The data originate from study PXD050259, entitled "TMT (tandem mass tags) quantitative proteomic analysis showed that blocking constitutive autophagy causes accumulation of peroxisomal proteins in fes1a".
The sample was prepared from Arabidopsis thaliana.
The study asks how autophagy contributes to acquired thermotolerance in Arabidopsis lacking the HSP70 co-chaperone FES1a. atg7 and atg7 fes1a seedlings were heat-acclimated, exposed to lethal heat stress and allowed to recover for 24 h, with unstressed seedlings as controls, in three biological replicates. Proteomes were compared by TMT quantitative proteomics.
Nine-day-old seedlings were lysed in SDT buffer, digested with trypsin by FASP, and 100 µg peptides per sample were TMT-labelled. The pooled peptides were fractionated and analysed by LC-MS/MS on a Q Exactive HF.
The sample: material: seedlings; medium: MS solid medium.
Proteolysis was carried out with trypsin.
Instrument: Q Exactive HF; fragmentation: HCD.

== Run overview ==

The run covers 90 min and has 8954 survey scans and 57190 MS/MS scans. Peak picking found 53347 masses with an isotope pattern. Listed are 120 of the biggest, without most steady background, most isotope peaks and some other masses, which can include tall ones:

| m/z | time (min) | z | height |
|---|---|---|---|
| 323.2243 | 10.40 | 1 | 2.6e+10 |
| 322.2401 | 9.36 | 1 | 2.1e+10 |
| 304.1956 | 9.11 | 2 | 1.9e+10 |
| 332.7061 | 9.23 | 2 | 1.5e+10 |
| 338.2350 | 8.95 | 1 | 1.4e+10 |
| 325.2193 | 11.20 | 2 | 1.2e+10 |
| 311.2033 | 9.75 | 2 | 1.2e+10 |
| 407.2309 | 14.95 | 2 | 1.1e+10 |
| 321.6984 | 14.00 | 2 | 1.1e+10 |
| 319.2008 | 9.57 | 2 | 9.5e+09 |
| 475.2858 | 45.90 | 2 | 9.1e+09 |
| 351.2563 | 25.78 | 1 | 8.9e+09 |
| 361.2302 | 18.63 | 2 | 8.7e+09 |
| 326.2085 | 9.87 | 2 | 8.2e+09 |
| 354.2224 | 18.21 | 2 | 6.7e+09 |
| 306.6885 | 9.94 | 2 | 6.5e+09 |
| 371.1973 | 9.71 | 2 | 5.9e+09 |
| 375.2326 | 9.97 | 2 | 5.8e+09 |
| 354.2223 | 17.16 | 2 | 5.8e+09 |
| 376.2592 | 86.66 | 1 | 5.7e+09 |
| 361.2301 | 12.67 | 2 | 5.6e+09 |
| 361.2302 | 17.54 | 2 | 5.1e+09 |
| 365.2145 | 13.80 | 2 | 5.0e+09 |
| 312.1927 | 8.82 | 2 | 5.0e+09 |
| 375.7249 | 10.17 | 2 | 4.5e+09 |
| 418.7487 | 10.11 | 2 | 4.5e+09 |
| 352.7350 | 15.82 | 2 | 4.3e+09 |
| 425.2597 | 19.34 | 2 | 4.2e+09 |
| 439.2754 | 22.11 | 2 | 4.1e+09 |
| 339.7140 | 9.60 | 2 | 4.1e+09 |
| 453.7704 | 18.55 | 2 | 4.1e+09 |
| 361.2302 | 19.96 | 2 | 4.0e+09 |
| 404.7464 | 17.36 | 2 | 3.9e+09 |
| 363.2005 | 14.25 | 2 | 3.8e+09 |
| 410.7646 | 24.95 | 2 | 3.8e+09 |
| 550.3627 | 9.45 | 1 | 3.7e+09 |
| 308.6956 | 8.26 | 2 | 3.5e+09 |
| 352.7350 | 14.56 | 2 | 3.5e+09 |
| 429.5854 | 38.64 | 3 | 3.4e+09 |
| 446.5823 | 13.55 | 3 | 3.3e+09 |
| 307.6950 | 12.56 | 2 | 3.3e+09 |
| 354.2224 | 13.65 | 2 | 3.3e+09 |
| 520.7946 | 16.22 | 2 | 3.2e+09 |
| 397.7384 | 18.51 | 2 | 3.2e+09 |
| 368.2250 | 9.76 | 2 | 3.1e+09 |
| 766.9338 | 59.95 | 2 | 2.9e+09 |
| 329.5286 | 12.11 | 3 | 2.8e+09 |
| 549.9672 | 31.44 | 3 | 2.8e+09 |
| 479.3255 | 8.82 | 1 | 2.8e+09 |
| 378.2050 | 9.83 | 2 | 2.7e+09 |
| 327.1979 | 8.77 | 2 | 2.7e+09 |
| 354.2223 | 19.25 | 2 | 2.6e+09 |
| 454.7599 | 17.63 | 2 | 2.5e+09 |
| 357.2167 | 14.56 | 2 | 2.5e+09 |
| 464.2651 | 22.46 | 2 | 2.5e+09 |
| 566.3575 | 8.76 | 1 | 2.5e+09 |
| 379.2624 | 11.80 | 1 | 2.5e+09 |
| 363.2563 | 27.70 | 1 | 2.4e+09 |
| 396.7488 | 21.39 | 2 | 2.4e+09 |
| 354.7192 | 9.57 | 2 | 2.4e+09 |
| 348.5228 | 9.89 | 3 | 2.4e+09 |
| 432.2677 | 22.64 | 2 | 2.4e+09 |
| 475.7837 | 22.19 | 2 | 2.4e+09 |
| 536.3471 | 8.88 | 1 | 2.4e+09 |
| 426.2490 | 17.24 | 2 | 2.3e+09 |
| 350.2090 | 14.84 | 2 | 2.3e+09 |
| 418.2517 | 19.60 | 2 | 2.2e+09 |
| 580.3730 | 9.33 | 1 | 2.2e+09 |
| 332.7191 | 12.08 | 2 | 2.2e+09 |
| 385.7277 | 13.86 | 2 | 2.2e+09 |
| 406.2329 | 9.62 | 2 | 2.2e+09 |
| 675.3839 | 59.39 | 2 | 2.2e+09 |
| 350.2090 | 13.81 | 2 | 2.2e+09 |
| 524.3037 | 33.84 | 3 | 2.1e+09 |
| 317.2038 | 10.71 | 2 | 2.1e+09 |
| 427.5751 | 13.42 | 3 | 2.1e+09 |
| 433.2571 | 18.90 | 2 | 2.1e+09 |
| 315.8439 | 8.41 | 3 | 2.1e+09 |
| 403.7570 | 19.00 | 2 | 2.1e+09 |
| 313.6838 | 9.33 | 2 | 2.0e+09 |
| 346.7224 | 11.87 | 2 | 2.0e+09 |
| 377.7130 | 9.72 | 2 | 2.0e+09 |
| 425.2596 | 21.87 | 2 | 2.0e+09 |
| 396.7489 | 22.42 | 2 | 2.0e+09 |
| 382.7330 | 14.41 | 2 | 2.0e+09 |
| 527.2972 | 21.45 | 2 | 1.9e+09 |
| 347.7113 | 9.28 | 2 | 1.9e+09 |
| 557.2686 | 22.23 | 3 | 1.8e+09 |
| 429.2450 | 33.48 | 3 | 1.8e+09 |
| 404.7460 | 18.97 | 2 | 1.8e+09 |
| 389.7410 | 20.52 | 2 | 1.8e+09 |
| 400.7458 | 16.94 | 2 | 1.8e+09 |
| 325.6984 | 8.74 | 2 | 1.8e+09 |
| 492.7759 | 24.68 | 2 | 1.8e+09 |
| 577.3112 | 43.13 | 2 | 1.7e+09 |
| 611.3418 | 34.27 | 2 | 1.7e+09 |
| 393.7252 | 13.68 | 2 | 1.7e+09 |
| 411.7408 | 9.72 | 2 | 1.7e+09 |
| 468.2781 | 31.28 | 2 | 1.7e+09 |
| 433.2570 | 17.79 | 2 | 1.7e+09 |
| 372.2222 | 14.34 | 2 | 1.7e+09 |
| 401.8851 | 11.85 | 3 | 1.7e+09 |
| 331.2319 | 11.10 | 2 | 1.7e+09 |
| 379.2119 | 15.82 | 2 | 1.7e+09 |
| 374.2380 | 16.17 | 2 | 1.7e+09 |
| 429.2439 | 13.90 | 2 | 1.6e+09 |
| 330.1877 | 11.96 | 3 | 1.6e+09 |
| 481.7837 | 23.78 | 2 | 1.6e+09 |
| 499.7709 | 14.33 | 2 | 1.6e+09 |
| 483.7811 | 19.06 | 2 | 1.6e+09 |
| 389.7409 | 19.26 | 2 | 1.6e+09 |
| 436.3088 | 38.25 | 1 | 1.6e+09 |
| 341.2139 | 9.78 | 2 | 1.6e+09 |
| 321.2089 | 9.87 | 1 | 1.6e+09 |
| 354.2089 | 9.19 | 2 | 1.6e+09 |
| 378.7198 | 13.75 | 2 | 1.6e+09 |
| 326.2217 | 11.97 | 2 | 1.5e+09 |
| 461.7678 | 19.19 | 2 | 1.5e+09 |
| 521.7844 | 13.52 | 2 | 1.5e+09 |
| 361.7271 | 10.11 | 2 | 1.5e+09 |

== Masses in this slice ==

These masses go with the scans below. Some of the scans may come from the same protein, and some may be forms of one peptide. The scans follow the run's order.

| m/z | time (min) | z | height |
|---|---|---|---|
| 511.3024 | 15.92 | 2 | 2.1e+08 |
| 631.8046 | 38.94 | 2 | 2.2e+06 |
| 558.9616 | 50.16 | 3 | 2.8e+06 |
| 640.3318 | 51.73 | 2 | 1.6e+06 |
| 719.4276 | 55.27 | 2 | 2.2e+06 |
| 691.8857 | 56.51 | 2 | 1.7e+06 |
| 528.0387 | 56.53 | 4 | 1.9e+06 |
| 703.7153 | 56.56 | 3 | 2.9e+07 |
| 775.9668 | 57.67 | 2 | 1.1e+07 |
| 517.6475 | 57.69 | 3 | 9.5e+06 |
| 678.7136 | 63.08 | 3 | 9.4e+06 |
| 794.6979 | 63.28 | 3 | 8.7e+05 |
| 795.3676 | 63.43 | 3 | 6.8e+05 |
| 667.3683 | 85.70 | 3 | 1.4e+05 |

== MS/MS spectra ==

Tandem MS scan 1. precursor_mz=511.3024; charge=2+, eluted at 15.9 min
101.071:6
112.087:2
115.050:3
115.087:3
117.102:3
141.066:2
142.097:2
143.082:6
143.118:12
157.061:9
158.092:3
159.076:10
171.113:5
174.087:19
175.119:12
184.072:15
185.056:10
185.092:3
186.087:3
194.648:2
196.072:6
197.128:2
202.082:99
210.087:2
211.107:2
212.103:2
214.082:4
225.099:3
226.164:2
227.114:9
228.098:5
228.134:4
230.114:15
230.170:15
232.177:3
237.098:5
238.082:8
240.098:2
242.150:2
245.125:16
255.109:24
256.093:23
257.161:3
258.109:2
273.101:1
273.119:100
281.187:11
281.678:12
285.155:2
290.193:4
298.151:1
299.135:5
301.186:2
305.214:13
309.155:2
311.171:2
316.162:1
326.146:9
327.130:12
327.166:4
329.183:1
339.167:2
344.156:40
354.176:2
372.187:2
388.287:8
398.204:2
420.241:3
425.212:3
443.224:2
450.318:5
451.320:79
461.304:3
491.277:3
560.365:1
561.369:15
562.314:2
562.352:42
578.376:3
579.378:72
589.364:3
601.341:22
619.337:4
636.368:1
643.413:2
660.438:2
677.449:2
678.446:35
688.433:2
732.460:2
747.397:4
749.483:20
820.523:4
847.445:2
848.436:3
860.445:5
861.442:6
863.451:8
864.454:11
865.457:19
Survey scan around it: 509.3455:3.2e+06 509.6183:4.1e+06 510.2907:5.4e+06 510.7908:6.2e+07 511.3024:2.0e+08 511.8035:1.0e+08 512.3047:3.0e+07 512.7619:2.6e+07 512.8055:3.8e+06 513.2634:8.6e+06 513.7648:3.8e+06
Proposed peptides:
- NSAAVQK[+304.2071] - 0.98
Fragment matches:
101.071 imm. Q
115.087 AA-CO internal
141.066 SA-H2O internal
143.082 AA internal
143.118 AV-CO internal
159.076 SA internal
171.113 AV internal
174.087 a2
184.072 b2-H2O
185.056 b2-NH3
202.082 b2
212.103 SAA-H2O internal
228.134 VQ internal
230.114 SAA internal
242.150 AAV internal
245.125 a3
255.109 b3-H2O
256.093 b3-NH3
273.119 b3
305.214 cleaved tag
316.162 a4
326.146 b4-H2O
327.130 b4-NH3
329.183 SAAV internal
344.156 b4
425.212 b5-H2O
443.224 b5
451.320 y1
561.369 y2-H2O
562.352 y2-NH3
579.378 y2
660.438 y3-H2O
678.446 y3
732.460 y4-NH3
749.483 y4
820.523 y5

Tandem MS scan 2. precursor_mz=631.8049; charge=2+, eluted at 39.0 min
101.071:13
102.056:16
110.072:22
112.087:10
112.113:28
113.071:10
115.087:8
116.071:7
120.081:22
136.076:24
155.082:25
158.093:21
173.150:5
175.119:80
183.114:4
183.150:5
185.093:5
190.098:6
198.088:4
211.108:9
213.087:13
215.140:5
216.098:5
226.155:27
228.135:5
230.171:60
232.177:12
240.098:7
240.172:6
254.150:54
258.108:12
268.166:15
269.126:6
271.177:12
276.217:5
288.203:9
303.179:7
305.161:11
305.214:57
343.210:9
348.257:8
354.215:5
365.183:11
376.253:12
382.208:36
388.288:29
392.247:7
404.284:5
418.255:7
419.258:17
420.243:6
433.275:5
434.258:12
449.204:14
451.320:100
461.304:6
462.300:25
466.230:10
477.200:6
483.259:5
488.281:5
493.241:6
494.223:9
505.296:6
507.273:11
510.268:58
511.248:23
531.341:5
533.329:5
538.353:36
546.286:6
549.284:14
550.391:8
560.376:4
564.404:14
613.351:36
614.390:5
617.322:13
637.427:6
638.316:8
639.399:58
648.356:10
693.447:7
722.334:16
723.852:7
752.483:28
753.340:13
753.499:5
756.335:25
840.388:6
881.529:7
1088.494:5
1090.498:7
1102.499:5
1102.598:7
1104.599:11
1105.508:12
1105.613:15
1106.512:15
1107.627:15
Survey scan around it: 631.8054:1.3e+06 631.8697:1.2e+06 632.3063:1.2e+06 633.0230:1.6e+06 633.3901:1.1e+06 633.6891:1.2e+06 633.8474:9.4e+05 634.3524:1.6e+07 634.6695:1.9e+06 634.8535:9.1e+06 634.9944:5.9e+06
Proposed peptides:
- [+304.2071]-SDMDSTFR - 0.98
Fragment matches:
112.087 imm. R-NH3
120.081 imm. F
158.093 y1-NH3
175.119 y1
305.161 y2-NH3
305.214 cleaved tag
392.247 b1
493.241 y4-NH3
507.273 b2
510.268 y4
638.316 b3
753.340 b4
756.335 y6
1088.494 b7

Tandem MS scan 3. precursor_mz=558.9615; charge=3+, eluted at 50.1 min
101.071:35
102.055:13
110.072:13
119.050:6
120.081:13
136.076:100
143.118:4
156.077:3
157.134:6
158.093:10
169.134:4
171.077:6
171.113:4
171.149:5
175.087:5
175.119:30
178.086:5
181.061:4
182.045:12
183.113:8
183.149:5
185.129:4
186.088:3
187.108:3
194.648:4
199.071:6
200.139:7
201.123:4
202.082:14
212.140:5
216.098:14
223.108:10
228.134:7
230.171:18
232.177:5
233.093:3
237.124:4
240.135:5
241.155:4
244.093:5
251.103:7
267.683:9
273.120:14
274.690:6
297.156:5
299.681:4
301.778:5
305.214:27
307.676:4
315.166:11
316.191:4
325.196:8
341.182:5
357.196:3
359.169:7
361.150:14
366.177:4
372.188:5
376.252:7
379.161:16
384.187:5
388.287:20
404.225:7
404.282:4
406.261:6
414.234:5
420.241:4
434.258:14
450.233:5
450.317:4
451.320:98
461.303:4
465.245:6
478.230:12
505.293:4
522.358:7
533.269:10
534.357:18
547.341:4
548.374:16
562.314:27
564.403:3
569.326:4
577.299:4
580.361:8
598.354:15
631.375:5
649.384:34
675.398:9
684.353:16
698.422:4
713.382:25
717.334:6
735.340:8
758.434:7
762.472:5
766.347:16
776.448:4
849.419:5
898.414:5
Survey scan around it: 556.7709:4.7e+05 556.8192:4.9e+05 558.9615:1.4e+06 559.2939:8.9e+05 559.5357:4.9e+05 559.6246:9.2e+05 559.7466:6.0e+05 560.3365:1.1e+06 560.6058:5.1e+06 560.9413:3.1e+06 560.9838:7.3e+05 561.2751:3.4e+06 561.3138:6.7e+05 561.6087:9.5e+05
Proposed peptides:
- YSQVVSNALDM[+15.9949]K[+304.2071] - 0.99
Fragment matches:
101.071 imm. Q
136.076 imm. Y
223.108 a2
233.093 b2-H2O
251.103 b2
267.683 y2-CH4SO²⁺
273.120 SNA internal
297.156 SQV-H2O internal
299.681 y2²⁺
305.214 cleaved tag
315.166 SQV internal
325.196 y3-CH4SO²⁺
357.196 y3²⁺
361.150 b3-H2O
372.188 VSNA internal
379.161 b3
414.234 SQVV internal
450.233 a4
451.320 y1
478.230 b4
534.357 y2-CH4SO
577.299 b5
598.354 y2
649.384 y3-CH4SO
713.382 y3
762.472 y4-CH4SO
849.419 b8

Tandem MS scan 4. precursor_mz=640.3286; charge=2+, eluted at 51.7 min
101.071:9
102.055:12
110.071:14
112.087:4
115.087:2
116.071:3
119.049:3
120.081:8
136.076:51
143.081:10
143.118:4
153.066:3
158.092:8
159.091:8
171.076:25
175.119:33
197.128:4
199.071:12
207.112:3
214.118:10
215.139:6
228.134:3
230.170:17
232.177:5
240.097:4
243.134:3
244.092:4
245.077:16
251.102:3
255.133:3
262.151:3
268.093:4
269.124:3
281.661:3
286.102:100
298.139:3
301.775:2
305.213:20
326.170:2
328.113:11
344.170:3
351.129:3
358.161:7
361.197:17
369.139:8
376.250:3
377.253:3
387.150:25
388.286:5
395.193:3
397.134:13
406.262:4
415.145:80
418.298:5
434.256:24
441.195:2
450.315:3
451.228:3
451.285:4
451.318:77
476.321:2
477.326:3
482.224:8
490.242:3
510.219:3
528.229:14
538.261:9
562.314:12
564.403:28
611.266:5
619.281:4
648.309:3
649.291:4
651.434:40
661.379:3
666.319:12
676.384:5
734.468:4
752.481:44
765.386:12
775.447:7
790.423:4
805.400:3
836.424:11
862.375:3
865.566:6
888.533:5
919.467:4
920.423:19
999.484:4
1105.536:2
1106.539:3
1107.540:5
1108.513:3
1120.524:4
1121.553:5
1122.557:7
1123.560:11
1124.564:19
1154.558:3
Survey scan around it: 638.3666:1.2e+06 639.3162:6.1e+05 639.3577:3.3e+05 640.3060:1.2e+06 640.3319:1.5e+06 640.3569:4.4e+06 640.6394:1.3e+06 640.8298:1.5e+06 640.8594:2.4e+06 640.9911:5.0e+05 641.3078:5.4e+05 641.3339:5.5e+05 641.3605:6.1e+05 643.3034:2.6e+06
Proposed peptides:
- [+304.2071]-LNEEEWR - 0.90
Fragment matches:
102.055 imm. E
112.087 imm. R-NH3
158.092 y1-NH3
159.091 imm. W
175.119 y1
305.213 cleaved tag
344.170 y2-NH3
361.197 y2
418.298 b1
490.242 y3
619.281 y4
661.379 b3
790.423 b4
862.375 y6
919.467 b5
1105.536 b6
1106.539 b6+i

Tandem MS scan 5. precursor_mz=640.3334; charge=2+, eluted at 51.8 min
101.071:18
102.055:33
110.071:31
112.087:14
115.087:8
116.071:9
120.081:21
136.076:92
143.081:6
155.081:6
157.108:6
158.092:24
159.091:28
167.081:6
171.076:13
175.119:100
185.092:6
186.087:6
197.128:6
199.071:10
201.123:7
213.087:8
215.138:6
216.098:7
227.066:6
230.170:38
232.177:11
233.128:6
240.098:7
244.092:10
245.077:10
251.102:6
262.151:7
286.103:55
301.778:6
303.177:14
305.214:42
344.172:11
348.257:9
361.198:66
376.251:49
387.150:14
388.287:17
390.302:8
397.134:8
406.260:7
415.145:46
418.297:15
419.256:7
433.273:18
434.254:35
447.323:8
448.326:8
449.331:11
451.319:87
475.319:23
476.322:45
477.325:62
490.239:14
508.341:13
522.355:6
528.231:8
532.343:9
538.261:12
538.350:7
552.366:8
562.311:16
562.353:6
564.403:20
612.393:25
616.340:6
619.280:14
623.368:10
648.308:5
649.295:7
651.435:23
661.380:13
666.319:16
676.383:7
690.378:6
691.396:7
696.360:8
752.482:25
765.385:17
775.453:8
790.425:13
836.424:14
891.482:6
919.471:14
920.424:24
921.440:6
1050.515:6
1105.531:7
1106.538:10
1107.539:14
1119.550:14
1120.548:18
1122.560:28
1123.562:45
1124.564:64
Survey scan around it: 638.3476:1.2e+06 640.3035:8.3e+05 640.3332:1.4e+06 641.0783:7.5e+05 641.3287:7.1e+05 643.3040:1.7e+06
Same precursor as scan 4 and at about the same time. The peaks in common include scan 4's b3, b4, b5, b6, y1, y2, y3 and y4.
Proposed peptides:
- [+304.2071]-LNEEEWR - 0.99
Fragment matches:
102.055 imm. E
112.087 imm. R-NH3
157.108 y1-H2O
158.092 y1-NH3
159.091 imm. W
175.119 y1
305.214 cleaved tag
344.172 y2-NH3
361.198 y2
390.302 a1
418.297 b1
490.239 y3
532.343 b2
619.280 y4
661.380 b3
790.425 b4
919.471 b5
1105.531 b6

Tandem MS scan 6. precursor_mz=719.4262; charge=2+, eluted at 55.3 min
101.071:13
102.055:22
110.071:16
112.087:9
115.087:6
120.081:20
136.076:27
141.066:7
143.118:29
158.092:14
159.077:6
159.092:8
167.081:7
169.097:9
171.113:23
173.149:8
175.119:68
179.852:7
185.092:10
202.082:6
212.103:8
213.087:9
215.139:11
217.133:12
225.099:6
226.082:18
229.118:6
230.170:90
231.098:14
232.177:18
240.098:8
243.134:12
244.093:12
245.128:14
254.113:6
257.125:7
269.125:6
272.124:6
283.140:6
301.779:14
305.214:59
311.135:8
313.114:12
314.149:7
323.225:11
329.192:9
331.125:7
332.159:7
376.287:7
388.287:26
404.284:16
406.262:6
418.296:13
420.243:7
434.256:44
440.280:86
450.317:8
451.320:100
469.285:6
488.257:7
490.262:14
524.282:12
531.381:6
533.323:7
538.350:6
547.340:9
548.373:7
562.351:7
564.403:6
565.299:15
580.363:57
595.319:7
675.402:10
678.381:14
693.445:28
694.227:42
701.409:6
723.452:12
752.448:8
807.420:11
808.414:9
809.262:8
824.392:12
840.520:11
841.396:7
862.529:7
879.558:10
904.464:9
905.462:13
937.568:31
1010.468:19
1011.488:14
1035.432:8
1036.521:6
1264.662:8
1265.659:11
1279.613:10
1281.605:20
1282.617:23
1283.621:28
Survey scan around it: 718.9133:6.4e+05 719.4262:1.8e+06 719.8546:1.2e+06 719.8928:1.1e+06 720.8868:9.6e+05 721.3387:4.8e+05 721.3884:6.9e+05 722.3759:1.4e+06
Proposed peptides: unidentified

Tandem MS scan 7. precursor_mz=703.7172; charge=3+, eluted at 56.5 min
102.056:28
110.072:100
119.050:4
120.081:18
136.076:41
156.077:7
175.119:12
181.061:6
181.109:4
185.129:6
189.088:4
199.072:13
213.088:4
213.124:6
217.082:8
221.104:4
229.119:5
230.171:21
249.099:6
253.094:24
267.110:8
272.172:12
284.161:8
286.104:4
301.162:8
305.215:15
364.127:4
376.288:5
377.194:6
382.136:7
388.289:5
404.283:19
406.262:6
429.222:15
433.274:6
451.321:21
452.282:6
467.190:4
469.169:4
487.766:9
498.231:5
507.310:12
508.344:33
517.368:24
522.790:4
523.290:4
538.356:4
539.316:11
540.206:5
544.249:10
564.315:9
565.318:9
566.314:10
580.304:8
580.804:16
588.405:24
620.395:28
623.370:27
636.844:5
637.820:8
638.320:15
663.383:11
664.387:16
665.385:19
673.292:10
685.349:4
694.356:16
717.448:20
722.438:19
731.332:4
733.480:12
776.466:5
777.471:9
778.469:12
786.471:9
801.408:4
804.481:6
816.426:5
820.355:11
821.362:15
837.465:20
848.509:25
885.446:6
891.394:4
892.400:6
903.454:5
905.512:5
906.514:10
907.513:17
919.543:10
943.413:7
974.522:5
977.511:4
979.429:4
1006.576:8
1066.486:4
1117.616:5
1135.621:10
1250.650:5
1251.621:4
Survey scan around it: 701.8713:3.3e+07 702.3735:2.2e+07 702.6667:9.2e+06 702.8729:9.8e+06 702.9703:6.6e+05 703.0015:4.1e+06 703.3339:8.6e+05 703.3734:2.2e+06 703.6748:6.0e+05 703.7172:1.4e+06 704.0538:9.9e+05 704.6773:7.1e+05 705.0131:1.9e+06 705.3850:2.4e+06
Proposed peptides:
- [+304.2071]-TTLIDASEHDVDGK[+304.2071] - 0.99
Fragment matches:
102.056 imm. E
110.072 imm. H
305.215 cleaved tag
364.127 EHD-H2O internal
382.136 EHD internal
406.262 b1
451.321 y1
467.190 HDVD internal
469.169 SEHD internal
487.766 y6²⁺
507.310 b2
508.344 y2
620.395 b3
623.370 y3
636.844 b9²⁺
685.349 b10-H2O²⁺
694.356 b10²⁺
722.438 y4
733.480 b4
801.408 b12²⁺
837.465 y5
848.509 b5
919.543 b6
974.522 y6
1006.576 b7
1117.616 b8-H2O
1135.621 b8

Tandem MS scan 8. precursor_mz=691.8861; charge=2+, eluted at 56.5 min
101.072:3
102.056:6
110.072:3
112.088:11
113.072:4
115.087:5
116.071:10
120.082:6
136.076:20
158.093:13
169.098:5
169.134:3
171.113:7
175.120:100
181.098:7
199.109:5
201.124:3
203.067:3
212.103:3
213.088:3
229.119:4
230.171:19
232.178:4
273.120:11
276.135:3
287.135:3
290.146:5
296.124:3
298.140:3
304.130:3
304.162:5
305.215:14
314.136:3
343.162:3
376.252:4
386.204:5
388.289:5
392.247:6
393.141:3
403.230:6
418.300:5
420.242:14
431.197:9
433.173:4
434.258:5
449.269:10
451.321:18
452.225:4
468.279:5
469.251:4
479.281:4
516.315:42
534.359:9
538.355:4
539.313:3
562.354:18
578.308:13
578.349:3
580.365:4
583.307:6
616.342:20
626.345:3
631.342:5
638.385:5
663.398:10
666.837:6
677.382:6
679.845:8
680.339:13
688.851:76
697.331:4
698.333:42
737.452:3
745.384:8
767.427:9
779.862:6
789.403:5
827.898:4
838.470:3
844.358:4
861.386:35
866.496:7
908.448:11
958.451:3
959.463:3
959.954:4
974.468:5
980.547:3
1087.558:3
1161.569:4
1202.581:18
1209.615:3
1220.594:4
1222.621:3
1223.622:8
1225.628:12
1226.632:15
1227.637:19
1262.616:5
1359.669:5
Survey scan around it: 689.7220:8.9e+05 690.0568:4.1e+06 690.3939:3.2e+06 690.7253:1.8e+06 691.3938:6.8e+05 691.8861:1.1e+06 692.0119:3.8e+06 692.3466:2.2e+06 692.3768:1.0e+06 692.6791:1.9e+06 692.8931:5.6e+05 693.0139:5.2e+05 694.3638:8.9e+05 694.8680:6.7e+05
Proposed peptides:
- [+304.2071]-YALDVNVER - 0.99
Fragment matches:
102.056 imm. E
112.088 imm. R-NH3
136.076 imm. Y
158.093 y1-NH3
175.120 y1
287.135 y2-NH3
304.162 y2
305.215 cleaved tag
343.162 NVE internal
386.204 y3-NH3
403.230 y3
468.279 b1
539.313 b2
616.342 y5
767.427 b4
866.496 b5
980.547 b6
Looks chimeric with: [+304.2071]-DYDPTNRYNDLLDR [z=3] - y2 290.146, y4 516.315, b2 583.307, y5 631.342, b3 698.333, y6 745.384, y7 908.448

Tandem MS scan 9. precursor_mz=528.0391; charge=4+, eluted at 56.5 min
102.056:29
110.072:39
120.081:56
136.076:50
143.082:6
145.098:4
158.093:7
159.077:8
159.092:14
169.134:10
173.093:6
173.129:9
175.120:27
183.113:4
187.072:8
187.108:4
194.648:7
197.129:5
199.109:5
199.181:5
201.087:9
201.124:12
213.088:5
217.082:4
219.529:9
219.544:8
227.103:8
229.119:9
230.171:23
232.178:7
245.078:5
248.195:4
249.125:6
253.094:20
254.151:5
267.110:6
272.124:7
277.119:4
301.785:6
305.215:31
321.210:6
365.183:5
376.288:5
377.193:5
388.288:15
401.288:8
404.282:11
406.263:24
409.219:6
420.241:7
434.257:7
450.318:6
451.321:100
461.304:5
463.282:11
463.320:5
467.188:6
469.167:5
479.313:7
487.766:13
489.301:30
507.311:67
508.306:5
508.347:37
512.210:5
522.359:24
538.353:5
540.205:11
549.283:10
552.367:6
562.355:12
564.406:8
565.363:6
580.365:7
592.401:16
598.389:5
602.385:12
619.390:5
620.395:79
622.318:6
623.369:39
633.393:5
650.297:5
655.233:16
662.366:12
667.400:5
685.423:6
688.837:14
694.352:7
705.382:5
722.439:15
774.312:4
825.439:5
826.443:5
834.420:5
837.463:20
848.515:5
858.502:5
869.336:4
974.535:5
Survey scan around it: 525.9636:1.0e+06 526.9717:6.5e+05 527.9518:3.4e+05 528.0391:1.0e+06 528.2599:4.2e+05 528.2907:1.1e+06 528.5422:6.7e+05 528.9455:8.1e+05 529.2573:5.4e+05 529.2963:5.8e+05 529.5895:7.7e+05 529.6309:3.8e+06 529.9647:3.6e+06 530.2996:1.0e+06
The same neutral mass as scan 7, at another charge and at about the same time. Recurring here: scan 7's b5, b10²⁺, y1, y2, y3, y4, y5 and y6²⁺.
Proposed peptides:
- [+304.2071]-TTLIDASEHDVDGK[+304.2071] - 0.99
Fragment matches:
102.056 imm. E
110.072 imm. H
159.077 AS internal
187.072 DA internal
201.124 ID-CO internal
217.082 SE internal
229.119 ID internal
253.094 HD internal
267.110 EH internal
272.124 VDG internal
305.215 cleaved tag
406.263 b1
451.321 y1
467.188 HDVD internal
469.167 SEHD internal
479.313 a2
487.766 y6²⁺
489.301 b2-H2O
507.311 b2
508.347 y2
592.401 a3
602.385 b3-H2O
620.395 b3
622.318 y9-H2O²⁺
623.369 y3
688.837 y10²⁺
694.352 b10²⁺
722.439 y4
837.463 y5
848.515 b5

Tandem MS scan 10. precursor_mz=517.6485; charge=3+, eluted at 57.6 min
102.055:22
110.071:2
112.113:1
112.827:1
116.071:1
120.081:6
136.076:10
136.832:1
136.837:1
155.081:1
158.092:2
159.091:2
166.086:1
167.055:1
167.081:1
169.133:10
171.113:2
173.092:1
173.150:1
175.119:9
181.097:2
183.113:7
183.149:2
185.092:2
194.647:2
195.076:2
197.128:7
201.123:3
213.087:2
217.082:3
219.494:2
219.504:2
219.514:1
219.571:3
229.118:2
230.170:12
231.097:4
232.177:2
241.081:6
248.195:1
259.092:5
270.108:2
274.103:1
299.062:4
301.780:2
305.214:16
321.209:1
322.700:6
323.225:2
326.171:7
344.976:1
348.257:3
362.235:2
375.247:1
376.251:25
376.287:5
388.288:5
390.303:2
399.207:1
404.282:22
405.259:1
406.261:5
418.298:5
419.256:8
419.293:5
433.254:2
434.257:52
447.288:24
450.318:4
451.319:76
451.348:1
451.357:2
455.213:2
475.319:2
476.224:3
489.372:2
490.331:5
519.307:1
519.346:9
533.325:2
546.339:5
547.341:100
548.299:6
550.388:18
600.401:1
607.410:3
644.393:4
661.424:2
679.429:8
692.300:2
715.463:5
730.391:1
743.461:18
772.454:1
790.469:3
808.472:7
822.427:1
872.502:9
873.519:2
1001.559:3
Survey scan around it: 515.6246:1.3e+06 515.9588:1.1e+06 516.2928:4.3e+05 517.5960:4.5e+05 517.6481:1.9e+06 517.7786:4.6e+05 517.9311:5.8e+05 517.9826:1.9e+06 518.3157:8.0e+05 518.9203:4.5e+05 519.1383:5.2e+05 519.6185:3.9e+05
Proposed peptides:
- [+304.2071]-EIPVEEVK[+304.2071] - 0.99
Fragment matches:
102.055 imm. E
169.133 PV-CO internal
197.128 PV internal
201.123 VE-CO internal
229.118 VE internal
231.097 EE-CO internal
241.081 EE-H2O internal
259.092 EE internal
305.214 cleaved tag
326.171 PVE internal
406.261 a1
434.257 b1
451.319 y1
455.213 PVEE internal
519.346 a2
547.341 b2
550.388 y2
644.393 b3
661.424 y3-H2O
679.429 y3
715.463 a4
743.461 b4
790.469 y4-H2O
808.472 y4
872.502 b5

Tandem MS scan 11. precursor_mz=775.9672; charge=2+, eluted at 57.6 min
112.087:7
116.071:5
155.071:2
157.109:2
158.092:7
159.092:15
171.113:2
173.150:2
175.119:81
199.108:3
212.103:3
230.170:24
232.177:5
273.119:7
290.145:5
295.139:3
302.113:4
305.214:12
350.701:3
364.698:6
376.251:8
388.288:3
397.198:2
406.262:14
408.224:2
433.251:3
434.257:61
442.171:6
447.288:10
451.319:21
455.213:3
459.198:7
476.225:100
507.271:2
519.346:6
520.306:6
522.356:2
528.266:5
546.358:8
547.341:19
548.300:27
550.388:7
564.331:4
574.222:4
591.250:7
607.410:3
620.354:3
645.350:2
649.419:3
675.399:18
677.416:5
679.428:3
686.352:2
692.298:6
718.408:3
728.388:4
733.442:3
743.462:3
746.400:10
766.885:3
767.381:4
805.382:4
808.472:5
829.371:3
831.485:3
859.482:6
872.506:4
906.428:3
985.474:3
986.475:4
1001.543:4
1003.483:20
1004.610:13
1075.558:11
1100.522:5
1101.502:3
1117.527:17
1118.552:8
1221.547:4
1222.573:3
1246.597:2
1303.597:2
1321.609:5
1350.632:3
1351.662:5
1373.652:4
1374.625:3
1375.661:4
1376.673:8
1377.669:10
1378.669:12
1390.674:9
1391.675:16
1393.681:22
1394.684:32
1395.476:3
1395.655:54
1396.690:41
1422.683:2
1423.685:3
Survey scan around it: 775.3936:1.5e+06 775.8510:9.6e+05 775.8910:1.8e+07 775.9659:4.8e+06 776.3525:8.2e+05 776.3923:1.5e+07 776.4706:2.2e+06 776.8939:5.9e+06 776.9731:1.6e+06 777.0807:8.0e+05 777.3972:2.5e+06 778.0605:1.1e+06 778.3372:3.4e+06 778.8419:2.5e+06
The same neutral mass as scan 10, at another charge and at about the same time. Shared peaks include scan 10's b1, b2, b4, b5, y1, y2, y3 and y4.
Proposed peptides:
- [+304.2071]-EIPVEEVK[+304.2071] - 0.99
Fragment matches:
305.214 cleaved tag
406.262 a1
434.257 b1
451.319 y1
519.346 a2
547.341 b2
550.388 y2
679.428 y3
743.462 b4
808.472 y4
872.506 b5
1001.543 b6

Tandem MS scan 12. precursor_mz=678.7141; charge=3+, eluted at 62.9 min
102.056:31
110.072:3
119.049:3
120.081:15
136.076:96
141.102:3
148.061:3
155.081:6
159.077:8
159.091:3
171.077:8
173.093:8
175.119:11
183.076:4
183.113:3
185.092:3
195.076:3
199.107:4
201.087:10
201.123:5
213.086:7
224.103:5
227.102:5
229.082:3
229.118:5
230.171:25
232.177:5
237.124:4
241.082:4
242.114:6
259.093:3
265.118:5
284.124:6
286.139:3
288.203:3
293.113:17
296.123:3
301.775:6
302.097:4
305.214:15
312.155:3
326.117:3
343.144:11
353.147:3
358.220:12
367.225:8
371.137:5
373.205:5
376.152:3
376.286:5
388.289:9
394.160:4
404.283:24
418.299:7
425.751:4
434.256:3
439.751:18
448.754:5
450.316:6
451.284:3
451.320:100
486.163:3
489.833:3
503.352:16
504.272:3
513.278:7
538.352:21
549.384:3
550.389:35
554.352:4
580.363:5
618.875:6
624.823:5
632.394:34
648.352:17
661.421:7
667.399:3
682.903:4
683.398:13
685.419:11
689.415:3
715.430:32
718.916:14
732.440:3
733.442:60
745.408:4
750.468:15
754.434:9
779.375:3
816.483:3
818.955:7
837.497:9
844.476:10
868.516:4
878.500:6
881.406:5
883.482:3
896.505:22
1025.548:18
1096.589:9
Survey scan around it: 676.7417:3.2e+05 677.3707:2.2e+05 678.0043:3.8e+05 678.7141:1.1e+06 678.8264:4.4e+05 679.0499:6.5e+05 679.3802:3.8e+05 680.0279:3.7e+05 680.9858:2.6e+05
Proposed peptides:
- [+304.2071]-VVETYEATSAEVK[+304.2071] - 0.99
Fragment matches:
102.056 imm. E
136.076 imm. Y
155.081 AT-H2O internal
159.077 SA internal
173.093 AT internal
183.076 EA-H2O internal
201.087 EA internal
201.123 VE-CO internal
229.118 VE internal
237.124 TY-CO internal
265.118 TY internal
293.113 YE internal
305.214 cleaved tag
367.225 y4-NH3²⁺
376.152 ETY-H2O internal
376.286 a1
394.160 ETY internal
404.283 b1
451.320 y1
503.352 b2
550.389 y2
632.394 b3
661.421 y3-H2O
715.430 b4-H2O
733.442 b4
750.468 y4
837.497 y5
868.516 a5
878.500 b5-H2O
896.505 b5
1025.548 b6
1096.589 b7

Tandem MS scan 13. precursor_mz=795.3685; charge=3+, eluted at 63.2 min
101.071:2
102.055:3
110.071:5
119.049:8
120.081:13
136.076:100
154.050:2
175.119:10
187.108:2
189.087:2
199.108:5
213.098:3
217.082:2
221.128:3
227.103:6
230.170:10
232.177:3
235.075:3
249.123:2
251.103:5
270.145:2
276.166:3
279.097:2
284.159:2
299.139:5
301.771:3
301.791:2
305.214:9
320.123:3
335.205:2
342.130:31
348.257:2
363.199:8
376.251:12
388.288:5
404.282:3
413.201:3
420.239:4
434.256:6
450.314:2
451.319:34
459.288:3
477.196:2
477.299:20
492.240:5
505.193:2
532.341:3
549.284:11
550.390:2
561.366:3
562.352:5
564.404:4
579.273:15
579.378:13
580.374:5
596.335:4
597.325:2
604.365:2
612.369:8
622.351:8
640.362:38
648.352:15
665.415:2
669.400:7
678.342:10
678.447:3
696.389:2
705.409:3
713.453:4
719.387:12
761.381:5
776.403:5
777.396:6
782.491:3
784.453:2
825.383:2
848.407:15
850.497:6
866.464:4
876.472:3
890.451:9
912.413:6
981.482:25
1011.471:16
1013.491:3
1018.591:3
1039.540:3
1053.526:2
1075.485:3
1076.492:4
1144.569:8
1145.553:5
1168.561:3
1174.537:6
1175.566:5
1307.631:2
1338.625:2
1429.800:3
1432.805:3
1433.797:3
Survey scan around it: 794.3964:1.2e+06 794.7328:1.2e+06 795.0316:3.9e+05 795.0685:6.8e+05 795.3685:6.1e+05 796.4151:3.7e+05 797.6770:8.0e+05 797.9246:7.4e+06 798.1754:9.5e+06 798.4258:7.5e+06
Proposed peptides:
- [+304.2071]-ATYPEDYYYSM[+15.9949]VSESTR with an M+2 precursor - 0.99
Fragment matches:
102.055 imm. E
136.076 imm. Y
175.119 y1
187.108 VS internal
189.087 ST internal
199.108 PE-CO internal
217.082 SE internal
227.103 PE internal
235.075 SM[+15.9949] internal
251.103 YS internal
276.166 y2
279.097 DY internal
305.214 cleaved tag
342.130 PED internal
348.257 a1
363.199 y3
376.251 b1
459.288 b2-H2O
477.299 b2
492.240 y4
505.193 YPED internal
579.273 y5
612.369 a3
622.351 b3-H2O
640.362 b3
678.342 y6
761.381 y7-CH4SO
825.383 y7
848.407 y8-CH4SO
866.464 b5
912.413 y8
981.482 b6
1011.471 y9-CH4SO
1075.485 y9
1076.492 y9+i
1174.537 y10-CH4SO
1307.631 b8

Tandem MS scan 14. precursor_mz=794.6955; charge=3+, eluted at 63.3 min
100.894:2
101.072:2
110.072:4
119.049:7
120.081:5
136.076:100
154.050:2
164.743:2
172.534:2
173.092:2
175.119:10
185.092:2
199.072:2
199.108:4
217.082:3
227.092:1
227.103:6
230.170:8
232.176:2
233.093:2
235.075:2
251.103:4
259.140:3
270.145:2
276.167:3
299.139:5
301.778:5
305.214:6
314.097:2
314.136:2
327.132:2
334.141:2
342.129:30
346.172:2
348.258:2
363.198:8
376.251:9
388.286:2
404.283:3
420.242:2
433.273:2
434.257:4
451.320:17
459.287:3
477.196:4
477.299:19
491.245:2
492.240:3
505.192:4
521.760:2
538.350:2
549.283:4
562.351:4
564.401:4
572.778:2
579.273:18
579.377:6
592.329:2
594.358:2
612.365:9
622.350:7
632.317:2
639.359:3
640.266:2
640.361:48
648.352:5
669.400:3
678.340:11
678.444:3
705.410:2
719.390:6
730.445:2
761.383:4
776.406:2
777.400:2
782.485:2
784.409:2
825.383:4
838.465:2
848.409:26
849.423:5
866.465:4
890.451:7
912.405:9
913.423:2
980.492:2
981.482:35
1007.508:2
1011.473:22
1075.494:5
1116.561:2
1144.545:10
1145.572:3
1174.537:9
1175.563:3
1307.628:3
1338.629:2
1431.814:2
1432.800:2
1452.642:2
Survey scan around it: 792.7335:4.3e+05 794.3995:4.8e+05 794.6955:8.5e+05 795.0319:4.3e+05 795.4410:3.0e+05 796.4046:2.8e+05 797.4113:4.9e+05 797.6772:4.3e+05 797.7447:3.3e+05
Proposed peptides:
- [+304.2071]-ATYPEDYYYSM[+15.9949]VSESTR - 0.99
Fragment matches:
136.076 imm. Y
175.119 y1
199.072 SE-H2O internal
199.108 PE-CO internal
217.082 SE internal
227.103 PE internal
233.093 YS-H2O internal
235.075 SM[+15.9949] internal
251.103 YS internal
259.140 y2-NH3
276.167 y2
299.139 YY-CO internal
305.214 cleaved tag
327.132 YY internal
334.141 SM[+15.9949]V internal
342.129 PED internal
346.172 y3-NH3
348.258 a1
363.198 y3
376.251 b1
459.287 b2-H2O
477.299 b2
492.240 y4
505.192 YPED internal
579.273 y5
612.365 a3
622.350 b3-H2O
640.361 b3
678.340 y6
761.383 y7-CH4SO
825.383 y7
838.465 a5
848.409 y8-CH4SO
866.465 b5
912.405 y8
981.482 b6
1011.473 y9-CH4SO
1144.545 b7
1174.537 y10-CH4SO

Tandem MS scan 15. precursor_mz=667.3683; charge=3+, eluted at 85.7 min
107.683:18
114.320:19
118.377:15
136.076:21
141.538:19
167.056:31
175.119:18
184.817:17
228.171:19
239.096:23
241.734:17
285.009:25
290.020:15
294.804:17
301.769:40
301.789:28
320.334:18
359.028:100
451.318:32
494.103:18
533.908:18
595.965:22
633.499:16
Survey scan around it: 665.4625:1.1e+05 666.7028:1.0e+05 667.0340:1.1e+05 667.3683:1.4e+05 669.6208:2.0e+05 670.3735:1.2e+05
Proposed peptides: no confident match

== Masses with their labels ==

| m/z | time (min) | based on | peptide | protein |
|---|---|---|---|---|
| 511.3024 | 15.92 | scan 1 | NSAAVQK[+304.2071] | PCAP1 |
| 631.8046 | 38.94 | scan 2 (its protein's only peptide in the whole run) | [+304.2071]-SDMDSTFR | GTL1 (rests on one peptide) |
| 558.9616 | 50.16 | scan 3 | YSQVVSNALDM[+15.9949]K[+304.2071] | RPS18A |
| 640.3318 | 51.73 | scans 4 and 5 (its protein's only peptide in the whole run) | [+304.2071]-LNEEEWR | hypothetical protein (A0A7G2FH29) (rests on one peptide) |
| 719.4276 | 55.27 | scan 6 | unassigned | - |
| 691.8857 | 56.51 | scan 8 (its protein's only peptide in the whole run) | [+304.2071]-YALDVNVER | STY46 (or a close relative) (rests on one peptide) |
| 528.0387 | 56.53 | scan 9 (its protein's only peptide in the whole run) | [+304.2071]-TTLIDASEHDVDGK[+304.2071] | PPL1 (rests on one peptide) |
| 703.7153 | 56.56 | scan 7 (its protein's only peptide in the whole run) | [+304.2071]-TTLIDASEHDVDGK[+304.2071] | PPL1 (rests on one peptide) |
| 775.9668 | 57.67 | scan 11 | [+304.2071]-EIPVEEVK[+304.2071] | PCAP1 |
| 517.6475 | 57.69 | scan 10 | [+304.2071]-EIPVEEVK[+304.2071] | PCAP1 |
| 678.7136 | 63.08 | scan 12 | [+304.2071]-VVETYEATSAEVK[+304.2071] | PCAP1 |
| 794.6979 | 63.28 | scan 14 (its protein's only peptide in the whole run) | [+304.2071]-ATYPEDYYYSM[+15.9949]VSESTR | At2g24580 (rests on one peptide) |
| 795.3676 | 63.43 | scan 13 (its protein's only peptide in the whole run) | [+304.2071]-ATYPEDYYYSM[+15.9949]VSESTR with an M+2 precursor | At2g24580 (rests on one peptide) |
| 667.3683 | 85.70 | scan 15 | unassigned | - |

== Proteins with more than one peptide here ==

- Scans 1, 10, 11 and 12: 3 peptides of Plasma membrane-associated cation-binding protein 1 (PCAP1, Q96262). These scans cover residues 55-67, 81-87 and 138-145 of its 225 residues.